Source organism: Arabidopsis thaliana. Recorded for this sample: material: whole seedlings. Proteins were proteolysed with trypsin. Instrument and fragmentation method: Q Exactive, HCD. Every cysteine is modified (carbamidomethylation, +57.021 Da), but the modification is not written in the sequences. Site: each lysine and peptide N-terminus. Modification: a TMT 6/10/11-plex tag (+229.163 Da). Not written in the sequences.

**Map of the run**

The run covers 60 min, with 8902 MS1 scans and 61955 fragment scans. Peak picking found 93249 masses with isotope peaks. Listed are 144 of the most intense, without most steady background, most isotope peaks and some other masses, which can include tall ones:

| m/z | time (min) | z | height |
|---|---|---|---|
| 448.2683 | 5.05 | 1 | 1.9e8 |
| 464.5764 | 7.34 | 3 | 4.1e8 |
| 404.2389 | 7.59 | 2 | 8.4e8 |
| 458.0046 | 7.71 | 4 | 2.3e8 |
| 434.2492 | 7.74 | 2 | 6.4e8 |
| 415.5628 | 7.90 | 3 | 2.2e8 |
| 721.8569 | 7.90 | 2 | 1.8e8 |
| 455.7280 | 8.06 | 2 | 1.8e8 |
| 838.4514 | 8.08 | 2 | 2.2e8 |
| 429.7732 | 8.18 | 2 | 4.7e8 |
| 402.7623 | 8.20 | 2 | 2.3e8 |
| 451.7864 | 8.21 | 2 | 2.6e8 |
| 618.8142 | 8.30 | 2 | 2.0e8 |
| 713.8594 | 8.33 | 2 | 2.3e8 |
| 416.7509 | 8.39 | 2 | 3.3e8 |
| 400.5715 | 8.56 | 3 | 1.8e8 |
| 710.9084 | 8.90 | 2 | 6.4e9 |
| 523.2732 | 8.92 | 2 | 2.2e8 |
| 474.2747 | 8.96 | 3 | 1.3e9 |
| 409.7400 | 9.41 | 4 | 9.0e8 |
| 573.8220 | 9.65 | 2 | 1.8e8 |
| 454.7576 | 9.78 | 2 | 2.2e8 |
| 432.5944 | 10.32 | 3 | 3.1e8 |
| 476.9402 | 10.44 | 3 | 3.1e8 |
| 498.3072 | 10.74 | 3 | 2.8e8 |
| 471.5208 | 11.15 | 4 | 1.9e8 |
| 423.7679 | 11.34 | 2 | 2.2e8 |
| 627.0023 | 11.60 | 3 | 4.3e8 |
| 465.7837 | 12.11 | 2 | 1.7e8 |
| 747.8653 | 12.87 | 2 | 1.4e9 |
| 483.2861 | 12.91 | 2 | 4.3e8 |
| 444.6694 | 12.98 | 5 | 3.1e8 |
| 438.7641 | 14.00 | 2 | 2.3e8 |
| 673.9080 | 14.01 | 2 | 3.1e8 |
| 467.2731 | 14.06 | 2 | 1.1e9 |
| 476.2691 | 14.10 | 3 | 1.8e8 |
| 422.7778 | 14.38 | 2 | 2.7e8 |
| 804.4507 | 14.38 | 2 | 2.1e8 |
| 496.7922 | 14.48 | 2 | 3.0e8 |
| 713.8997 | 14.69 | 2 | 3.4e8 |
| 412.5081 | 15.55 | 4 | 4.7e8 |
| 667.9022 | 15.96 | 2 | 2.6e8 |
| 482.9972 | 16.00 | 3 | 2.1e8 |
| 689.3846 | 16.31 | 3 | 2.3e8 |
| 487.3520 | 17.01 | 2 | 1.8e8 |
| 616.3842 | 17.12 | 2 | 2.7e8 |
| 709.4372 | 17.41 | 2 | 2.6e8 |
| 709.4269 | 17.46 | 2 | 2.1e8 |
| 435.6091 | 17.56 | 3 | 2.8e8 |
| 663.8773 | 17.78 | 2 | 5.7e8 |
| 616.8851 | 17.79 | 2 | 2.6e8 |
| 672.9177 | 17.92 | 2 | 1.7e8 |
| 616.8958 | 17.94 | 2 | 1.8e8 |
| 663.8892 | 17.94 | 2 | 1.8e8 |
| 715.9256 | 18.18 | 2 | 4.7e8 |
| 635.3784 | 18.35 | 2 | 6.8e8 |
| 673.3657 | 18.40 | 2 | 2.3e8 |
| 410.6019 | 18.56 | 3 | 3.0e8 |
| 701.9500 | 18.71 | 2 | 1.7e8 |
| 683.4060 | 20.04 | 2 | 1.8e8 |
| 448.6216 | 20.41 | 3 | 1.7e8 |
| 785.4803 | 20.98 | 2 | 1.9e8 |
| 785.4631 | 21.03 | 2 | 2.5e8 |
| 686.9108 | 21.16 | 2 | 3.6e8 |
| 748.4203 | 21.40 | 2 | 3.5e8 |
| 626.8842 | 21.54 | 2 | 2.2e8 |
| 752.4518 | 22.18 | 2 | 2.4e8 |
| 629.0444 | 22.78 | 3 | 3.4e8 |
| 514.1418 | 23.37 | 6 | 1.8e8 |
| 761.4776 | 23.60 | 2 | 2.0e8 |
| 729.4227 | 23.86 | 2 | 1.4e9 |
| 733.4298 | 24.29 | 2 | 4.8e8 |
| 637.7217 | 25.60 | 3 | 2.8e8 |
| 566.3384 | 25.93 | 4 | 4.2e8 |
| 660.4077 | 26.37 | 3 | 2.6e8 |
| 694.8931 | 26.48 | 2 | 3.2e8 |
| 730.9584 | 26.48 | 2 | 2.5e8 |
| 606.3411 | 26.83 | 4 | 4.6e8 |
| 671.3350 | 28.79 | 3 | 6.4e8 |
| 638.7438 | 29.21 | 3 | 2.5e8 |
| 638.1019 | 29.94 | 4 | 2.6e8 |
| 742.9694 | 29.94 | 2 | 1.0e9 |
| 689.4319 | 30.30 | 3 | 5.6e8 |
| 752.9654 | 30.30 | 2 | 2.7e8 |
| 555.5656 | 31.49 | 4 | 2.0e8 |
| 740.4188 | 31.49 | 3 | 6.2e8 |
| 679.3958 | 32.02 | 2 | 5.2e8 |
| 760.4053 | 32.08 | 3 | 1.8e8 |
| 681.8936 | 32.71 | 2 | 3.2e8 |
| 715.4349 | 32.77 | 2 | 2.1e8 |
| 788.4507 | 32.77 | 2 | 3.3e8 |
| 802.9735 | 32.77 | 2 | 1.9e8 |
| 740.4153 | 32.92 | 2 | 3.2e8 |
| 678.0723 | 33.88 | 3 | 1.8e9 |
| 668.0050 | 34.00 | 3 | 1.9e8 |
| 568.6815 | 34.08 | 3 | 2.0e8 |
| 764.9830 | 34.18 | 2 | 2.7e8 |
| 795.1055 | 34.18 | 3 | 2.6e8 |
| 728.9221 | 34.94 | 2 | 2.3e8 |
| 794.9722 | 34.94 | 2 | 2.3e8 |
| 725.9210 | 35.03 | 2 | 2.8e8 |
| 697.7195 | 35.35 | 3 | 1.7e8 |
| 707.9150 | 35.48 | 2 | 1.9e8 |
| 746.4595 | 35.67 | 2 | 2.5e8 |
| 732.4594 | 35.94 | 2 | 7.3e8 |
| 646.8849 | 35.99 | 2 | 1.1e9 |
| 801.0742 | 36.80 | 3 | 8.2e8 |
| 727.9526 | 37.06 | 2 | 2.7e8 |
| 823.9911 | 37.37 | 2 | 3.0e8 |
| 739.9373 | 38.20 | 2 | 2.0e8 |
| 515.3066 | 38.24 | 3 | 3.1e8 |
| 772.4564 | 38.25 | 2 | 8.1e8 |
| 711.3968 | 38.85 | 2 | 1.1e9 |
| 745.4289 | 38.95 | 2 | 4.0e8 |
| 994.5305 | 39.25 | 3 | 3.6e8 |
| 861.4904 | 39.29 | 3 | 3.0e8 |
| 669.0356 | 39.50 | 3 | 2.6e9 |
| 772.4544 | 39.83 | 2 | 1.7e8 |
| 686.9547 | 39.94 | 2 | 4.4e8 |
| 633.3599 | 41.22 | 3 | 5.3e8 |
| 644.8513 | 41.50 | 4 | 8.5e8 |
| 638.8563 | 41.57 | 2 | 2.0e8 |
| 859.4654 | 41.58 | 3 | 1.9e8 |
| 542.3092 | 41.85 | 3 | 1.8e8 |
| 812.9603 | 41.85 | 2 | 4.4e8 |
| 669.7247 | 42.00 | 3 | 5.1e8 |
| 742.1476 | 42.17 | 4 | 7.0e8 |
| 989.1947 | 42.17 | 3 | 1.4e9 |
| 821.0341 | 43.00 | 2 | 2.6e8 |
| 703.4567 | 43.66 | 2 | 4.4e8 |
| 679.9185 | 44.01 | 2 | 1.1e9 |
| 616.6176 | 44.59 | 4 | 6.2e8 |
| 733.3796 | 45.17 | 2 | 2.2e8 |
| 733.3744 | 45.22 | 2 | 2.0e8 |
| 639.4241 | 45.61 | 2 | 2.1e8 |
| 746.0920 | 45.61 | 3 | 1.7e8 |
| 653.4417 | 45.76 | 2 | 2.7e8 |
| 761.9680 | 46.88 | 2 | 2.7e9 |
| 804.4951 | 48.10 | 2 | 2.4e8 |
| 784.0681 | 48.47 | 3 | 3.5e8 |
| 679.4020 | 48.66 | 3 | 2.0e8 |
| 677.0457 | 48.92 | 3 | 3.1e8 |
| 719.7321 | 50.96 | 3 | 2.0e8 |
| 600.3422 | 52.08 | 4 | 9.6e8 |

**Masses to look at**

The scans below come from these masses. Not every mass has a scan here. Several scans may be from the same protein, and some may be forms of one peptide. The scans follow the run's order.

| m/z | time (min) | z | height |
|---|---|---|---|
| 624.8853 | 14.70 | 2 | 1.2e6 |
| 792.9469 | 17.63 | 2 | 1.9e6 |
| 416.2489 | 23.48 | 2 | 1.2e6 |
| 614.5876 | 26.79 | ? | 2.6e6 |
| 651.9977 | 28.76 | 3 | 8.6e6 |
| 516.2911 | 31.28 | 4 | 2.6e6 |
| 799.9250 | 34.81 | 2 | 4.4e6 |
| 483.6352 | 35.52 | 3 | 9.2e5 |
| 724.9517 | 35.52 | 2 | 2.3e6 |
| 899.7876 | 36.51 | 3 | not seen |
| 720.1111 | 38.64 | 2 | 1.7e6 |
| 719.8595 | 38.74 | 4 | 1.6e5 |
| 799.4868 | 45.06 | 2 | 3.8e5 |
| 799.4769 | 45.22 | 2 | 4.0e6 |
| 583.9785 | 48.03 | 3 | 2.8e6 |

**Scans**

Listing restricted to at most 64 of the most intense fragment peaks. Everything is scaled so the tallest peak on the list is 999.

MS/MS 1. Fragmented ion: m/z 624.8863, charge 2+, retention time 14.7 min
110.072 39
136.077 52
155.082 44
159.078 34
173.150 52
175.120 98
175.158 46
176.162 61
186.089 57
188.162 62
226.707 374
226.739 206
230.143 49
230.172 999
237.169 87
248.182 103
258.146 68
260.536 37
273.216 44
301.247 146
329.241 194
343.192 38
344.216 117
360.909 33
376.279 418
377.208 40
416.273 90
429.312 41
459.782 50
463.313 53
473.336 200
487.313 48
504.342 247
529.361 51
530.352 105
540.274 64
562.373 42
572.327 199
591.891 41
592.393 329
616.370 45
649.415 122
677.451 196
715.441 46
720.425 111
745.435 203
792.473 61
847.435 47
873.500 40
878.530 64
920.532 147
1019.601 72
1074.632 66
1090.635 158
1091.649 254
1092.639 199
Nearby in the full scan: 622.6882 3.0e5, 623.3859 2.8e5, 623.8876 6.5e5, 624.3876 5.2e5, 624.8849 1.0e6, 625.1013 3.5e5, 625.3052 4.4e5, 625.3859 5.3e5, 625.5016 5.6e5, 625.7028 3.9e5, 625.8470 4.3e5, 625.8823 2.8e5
Proposed sequence: VSLTDQK
ID confidence: high, 90%
Peak labels: y1 (376.279); y2 (504.342); y6 (920.532); b1 (329.241); b2 (416.273); b3 (529.361); b5 (745.435); b6 (873.500); y2-17 (487.313); a1 (301.247); precursor-17(2+) (616.370); cleaved tag (230.172)

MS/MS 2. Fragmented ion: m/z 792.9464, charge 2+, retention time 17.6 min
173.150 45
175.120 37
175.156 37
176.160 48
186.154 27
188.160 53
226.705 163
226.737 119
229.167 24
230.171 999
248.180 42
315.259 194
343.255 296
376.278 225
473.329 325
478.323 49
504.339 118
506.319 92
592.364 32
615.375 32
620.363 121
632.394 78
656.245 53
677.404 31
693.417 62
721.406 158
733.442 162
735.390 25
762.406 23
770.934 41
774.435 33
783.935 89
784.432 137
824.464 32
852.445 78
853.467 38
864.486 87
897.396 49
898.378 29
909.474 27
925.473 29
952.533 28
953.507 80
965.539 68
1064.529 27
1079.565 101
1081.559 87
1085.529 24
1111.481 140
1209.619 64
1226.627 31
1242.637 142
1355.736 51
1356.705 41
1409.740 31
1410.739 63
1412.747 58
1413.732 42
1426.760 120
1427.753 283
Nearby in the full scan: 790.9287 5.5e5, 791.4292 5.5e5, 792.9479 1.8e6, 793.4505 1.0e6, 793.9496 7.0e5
Proposed sequence: LYNTMTQQK
ID confidence: high, 90%
Peak labels: y1 (376.278); y2 (504.339); y3 (632.394); y4 (733.442); y5 (864.486); y6 (965.539); y7 (1079.565); y8 (1242.637); b1 (343.255); b2 (506.319); b3 (620.363); b4 (721.406); b5 (852.445); b6 (953.507); b7 (1081.559); b8 (1209.619); y3-17 (615.375); b7-17 (1064.529); a1 (315.259); a2 (478.323); a3 (592.364); a4 (693.417); a5 (824.464); precursor-18(2+) (783.935); precursor-17(2+) (784.432); cleaved tag (230.171)

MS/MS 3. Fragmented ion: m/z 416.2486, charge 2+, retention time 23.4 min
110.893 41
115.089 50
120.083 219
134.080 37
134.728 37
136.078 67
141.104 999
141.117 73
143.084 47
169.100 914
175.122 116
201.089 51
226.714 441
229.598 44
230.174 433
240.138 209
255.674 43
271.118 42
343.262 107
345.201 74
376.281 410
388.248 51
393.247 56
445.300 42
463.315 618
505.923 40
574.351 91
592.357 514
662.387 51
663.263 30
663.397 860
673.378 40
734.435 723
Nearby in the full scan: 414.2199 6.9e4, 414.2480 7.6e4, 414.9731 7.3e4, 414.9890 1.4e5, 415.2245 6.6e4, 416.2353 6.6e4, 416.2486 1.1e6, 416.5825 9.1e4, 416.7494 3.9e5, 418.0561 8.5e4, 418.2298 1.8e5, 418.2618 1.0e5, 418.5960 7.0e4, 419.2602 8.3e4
Proposed sequence: no confident match

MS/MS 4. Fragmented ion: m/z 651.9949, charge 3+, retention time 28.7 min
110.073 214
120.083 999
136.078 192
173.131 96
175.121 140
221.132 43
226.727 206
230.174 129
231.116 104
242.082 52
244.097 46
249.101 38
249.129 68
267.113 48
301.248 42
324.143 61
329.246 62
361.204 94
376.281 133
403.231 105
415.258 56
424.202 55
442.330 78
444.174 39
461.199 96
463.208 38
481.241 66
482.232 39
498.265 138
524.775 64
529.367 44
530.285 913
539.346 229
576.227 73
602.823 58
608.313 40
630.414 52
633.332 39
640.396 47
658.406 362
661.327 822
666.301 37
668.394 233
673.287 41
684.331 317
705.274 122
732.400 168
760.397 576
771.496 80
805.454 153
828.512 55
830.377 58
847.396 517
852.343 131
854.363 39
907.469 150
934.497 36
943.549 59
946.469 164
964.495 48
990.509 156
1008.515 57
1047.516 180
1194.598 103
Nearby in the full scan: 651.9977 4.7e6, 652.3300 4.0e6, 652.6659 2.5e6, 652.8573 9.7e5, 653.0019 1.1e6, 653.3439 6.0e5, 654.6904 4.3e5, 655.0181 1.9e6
Proposed sequence: GQDMVFTVYGEHWR
ID confidence: very high, 99%
Peak labels: y1 (175.121); y2 (361.204); y3 (498.265); y5 (684.331); y6 (847.396); y6(2+) (424.202); y7 (946.469); y8 (1047.516); y9 (1194.598); b2 (415.258); b3 (530.285); b4 (661.327); b5 (760.397); b6 (907.469); b7 (1008.515); y3-17 (481.241); y6-17 (830.377); b7-18 (990.509); a4 (633.332); a5 (732.400); internal FT-28 (221.132); internal MV (231.116); internal QD (244.097); internal EH-18 (249.101); internal FT (249.129); internal EH (267.113); immonium H (110.073); immonium F (120.083); immonium Y (136.078); cleaved tag (230.174)

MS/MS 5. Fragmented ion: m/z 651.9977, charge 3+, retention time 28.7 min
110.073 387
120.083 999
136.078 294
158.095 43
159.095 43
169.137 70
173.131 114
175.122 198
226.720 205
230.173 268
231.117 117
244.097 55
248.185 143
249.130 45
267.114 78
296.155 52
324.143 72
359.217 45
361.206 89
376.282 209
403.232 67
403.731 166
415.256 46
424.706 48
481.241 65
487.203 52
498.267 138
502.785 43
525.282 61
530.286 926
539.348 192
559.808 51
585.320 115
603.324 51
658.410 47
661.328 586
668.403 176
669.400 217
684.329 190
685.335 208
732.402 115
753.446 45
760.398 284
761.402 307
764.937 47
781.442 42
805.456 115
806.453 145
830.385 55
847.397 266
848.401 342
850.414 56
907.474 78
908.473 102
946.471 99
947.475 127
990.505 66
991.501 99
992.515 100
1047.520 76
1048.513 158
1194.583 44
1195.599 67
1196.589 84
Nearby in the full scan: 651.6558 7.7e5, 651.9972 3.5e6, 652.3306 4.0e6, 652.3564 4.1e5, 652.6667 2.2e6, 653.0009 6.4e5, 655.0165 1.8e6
The same precursor as scan 4 and at about the same time. The peaks in common include that scan's y1, y2, y3, y5, y6, y7, y8 and y9.
Proposed sequence: GQDMVFTVYGEHWR
ID confidence: very high, 99%
Peak labels: y1 (175.122); y2 (361.206); y3 (498.267); y5 (684.329); y6 (847.397); y7 (946.471); y8 (1047.520); y9 (1194.583); b2 (415.256); b3 (530.286); b4 (661.328); b5 (760.398); b6 (907.474); y1-17 (158.095); y3-17 (481.241); y6-17 (830.385); b7-18 (990.505); b7-17 (991.501); a5 (732.402); internal MV (231.117); internal QD (244.097); internal FT (249.130); internal EH (267.114); internal YGEH (487.203); immonium H (110.073); immonium F (120.083); immonium Y (136.078); immonium W (159.095); cleaved tag (230.173); b7-17+i (992.515)

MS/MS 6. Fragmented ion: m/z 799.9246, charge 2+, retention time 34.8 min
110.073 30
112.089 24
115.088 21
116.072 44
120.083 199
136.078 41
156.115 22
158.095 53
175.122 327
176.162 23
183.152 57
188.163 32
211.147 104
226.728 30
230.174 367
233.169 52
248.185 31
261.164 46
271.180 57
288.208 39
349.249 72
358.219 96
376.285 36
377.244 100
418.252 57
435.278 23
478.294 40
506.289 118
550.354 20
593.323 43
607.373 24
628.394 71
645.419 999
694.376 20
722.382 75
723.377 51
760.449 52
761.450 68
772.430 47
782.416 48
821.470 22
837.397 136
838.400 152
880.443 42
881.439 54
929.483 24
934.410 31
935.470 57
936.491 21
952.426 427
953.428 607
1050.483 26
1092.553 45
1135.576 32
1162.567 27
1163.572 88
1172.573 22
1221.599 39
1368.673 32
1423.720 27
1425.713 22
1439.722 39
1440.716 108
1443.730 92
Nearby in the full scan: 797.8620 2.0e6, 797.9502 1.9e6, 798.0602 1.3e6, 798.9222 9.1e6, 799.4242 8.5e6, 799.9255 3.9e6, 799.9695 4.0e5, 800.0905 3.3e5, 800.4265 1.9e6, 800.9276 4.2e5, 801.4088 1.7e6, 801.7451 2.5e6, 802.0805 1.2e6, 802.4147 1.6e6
Proposed sequence: FESEDDPLFLR at M+2
ID confidence: very high, 99%
Peak labels: y1 (175.122); y2 (288.208); y3 (435.278); y5 (645.419); y6 (760.449); b1 (377.244); b2 (506.289); b3 (593.323); b5 (837.397); b6 (952.426); b8 (1162.567); y1-17 (158.095); y2-17 (271.180); y3-17 (418.252); y5-17 (628.394); b6-18 (934.410); a1 (349.249); a2 (478.294); internal PL-28 (183.152); internal PL (211.147); internal LF-28 (233.169); internal LF (261.164); internal PLF (358.219); immonium R-17 (112.089); immonium F (120.083); cleaved tag (230.174); y6+i (761.450); b5+i (838.400); b6+i (953.428); b8+i (1163.572)

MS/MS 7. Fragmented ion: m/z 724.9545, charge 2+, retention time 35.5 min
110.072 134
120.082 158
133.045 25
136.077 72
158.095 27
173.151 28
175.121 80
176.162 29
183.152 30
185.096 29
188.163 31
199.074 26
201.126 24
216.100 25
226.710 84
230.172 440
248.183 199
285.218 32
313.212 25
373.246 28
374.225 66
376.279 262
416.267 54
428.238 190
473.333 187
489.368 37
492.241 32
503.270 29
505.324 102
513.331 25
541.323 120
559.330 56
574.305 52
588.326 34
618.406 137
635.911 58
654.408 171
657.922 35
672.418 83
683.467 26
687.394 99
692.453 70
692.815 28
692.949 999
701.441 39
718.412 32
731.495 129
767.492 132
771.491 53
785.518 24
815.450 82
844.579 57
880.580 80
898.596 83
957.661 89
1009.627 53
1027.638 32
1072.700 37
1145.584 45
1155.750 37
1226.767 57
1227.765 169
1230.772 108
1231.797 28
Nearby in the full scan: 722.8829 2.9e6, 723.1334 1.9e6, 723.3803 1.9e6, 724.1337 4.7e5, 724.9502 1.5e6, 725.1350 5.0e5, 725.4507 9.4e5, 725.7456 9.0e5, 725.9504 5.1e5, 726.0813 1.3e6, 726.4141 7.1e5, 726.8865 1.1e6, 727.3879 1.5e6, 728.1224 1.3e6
Proposed sequence: M(+15.99)DLLLLEK
ID confidence: high, 90%
Peak labels: y1 (376.279); y2 (505.324); y3 (618.406); y4 (731.495); y5 (844.579); y6 (957.661); y7 (1072.700); b2 (492.241); b4 (718.412); b2-64 (428.238); b3-64 (541.323); b4-64 (654.408); b5-64 (767.492); b6-64 (880.580); b7-64 (1009.627); precursor-64(2+) (692.949); cleaved tag (230.172)
Looks chimeric with: EVTIVNTGTVLQVGDGIAR, 3+, precursor 724.43. Ions: y1 (175.121); y4 (416.267); b3 (559.330); y6 (588.326); b4 (672.418); y7 (687.394); b5 (771.491); y8 (815.450)

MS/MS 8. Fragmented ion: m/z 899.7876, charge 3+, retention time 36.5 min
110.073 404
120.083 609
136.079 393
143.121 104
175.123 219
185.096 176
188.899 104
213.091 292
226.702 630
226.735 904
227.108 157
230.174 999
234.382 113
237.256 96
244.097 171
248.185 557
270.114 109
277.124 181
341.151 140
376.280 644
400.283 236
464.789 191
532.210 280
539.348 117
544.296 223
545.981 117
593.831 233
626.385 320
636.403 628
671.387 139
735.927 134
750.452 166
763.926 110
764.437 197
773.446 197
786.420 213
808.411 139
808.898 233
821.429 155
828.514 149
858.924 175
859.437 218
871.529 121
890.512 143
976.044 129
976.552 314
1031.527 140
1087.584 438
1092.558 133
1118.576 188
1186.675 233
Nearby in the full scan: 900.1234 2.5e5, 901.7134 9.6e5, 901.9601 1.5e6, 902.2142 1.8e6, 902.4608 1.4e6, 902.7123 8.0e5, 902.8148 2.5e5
Proposed sequence: GLPEFEESAPDGFDPENPYK at M+1
ID confidence: very high, 98%
Peak labels: y1 (376.280); y2 (539.348); y3 (636.403); y4 (750.452); y6 (976.552); b2 (400.283); b4 (626.385); b5 (773.446); b7 (1031.527); b8 (1118.576); internal PDG (270.114); internal PEN (341.151); internal PDGFD (532.210); immonium F (120.083); immonium Y (136.079); cleaved tag (230.174)

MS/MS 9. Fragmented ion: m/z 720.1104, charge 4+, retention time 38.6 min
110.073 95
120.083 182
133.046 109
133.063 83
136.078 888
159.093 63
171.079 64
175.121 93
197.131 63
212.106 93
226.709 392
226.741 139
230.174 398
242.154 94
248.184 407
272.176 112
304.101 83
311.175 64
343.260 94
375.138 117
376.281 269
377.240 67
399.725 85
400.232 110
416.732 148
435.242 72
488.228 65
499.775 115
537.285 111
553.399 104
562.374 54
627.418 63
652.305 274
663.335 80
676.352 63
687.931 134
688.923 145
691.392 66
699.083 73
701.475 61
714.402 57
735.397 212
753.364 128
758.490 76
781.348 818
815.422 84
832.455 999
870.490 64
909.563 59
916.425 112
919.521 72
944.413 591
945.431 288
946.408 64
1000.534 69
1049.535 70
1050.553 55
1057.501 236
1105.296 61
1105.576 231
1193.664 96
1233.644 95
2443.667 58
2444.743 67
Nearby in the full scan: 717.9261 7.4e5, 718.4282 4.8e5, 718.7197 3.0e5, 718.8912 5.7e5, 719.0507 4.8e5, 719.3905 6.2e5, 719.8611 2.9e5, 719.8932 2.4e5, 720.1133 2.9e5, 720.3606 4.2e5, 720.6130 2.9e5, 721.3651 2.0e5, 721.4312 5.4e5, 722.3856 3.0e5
Proposed sequence: FCDEYLVDMGALQCLPPTHQPR at M+1
ID confidence: very high, 99%
Peak labels: y1 (175.121); y2 (272.176); y3 (400.232); y6 (735.397); y7 (832.455); y7(2+) (416.732); y9 (1105.576); y10 (1233.644); b1 (377.240); b2 (537.285); b3 (652.305); b4 (781.348); b5 (944.413); b6 (1057.501); y7-17 (815.422); a4 (753.364); a5 (916.425); internal LQ (242.154); internal DMG (304.101); internal DMGA (375.138); immonium H (110.073); immonium F (120.083); immonium C(cam) (133.046); immonium Y (136.078); cleaved tag (230.174); b5+i (945.431)

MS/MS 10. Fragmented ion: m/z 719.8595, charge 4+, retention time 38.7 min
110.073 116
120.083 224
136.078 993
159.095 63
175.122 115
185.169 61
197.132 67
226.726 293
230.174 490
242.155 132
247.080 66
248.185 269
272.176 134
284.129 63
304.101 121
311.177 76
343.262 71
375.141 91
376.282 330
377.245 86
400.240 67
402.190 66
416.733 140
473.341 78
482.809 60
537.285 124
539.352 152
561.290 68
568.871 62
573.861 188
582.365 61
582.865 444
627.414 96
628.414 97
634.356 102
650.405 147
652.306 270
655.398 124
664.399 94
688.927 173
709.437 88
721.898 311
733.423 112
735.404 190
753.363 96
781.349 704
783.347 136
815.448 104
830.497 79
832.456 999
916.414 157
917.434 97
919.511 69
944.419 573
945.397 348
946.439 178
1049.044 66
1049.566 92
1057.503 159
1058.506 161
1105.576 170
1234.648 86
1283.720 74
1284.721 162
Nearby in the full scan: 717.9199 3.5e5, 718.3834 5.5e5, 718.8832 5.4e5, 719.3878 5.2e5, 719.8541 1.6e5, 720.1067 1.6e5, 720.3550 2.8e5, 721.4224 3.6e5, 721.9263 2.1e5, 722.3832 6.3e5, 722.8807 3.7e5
Proposed sequence: FCDEYLVDMGALQCLPPTHQPR
ID confidence: very high, 99%
Peak labels: y1 (175.122); y2 (272.176); y3 (400.240); y6 (735.404); y7 (832.456); y7(2+) (416.733); y9 (1105.576); b1 (377.245); b3 (652.306); b4 (781.349); b5 (944.419); b6 (1057.503); a4 (753.363); a5 (916.414); internal LQ (242.155); internal DM (247.080); internal DMG (304.101); internal DMGA (375.141); internal LQC (402.190); internal PPTHQ (561.290); immonium H (110.073); immonium F (120.083); immonium Y (136.078); cleaved tag (230.174); b6+i (1058.506)

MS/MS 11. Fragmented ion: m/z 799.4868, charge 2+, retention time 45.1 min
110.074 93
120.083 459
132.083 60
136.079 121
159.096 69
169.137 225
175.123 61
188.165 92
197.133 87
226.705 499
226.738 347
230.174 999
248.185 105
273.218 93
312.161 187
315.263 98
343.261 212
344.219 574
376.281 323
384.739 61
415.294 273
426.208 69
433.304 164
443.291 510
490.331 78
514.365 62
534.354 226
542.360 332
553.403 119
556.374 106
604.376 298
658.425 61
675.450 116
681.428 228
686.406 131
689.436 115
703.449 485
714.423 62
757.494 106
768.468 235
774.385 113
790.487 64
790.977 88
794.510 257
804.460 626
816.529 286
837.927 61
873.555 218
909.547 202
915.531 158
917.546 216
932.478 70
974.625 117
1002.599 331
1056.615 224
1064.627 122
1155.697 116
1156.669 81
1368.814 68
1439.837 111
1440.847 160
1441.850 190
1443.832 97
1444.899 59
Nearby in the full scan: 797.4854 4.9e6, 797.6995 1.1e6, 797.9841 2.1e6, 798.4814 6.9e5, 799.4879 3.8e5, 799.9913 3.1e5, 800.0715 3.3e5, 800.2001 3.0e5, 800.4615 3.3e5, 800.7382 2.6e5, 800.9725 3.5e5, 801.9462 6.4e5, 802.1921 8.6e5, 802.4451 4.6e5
Proposed sequence: NVVFDIFTGK
ID confidence: very high, 99%
Peak labels: y1 (376.281); y2 (433.304); y3 (534.354); y4 (681.428); y5 (794.510); y6 (909.547); y7 (1056.615); y8 (1155.697); b1 (344.219); b2 (443.291); b3 (542.360); b4 (689.436); b5 (804.460); b6 (917.546); b7 (1064.627); a2 (415.294); a3 (514.365); precursor-18(2+) (790.487); precursor-17(2+) (790.977); immonium F (120.083); cleaved tag (230.174)

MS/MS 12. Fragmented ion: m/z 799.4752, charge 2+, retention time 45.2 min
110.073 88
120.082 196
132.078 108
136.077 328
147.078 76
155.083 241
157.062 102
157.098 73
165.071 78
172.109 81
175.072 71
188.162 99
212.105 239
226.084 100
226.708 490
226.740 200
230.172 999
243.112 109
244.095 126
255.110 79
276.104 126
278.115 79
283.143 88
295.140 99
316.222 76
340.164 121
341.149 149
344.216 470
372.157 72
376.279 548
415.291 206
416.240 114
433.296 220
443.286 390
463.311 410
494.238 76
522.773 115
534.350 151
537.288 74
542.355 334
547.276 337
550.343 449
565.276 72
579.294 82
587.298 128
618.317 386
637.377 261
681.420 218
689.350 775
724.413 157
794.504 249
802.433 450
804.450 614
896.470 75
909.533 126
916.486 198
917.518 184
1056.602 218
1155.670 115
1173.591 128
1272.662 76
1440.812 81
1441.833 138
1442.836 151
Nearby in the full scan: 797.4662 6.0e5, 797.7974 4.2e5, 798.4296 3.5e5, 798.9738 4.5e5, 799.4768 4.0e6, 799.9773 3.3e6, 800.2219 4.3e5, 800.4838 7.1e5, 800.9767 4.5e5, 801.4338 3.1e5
Same precursor as scan 11 and at about the same time. Shared peaks include scan 11's b5, y1, y2, y3, y4, y5, y6 and y7.
Proposed sequence: NVVFDIFTGK
ID confidence: very high, 99%
Peak labels: y1 (376.279); y2 (433.296); y3 (534.350); y4 (681.420); y5 (794.504); y6 (909.533); y7 (1056.602); y8 (1155.670); b1 (344.216); b2 (443.286); b3 (542.355); b5 (804.450); a1 (316.222); a2 (415.291); immonium F (120.082); cleaved tag (230.172)

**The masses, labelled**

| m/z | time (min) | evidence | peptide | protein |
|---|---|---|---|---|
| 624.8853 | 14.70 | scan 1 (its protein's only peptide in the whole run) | VSLTDQK | hypothetical protein (A0A7G2DZD1) (rests on one peptide) |
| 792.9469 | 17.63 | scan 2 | LYNTMTQQK | At5g38830 |
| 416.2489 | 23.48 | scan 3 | unknown | - |
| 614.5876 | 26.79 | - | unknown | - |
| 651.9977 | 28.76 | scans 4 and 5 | GQDMVFTVYGEHWR | CYP73A5 |
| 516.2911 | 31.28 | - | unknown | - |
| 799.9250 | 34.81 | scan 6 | FESEDDPLFLR at M+2 | CYP73A5 |
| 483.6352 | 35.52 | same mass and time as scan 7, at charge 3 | M(+15.99)DLLLLEK | CYP73A5 |
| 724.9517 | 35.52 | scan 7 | M(+15.99)DLLLLEK | CYP73A5 |
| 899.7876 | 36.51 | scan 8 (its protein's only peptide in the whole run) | GLPEFEESAPDGFDPENPYK at M+1 | At1g49140 (or a close relative) (rests on one peptide) |
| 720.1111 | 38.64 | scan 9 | FCDEYLVDMGALQCLPPTHQPR at M+1 | At5g38830 |
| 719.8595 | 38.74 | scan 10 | FCDEYLVDMGALQCLPPTHQPR | At5g38830 |
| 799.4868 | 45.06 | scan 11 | NVVFDIFTGK | CYP73A5 |
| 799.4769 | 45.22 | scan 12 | NVVFDIFTGK | CYP73A5 |
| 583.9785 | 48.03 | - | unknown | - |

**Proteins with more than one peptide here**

- Scans 2, 9 and 10: 2 peptides of Cysteine--tRNA ligase 2, cytoplasmic (At5g38830, B3LFA4). These scans cover residues 10-18 and 98-119 of its 511 residues.
- Scans 4, 5, 6, 7, 11 and 12: 4 peptides of Trans-cinnamate 4-monooxygenase (CYP73A5, P92994). These scans cover residues 1-8, 104-127 and 195-205 of its 505 residues.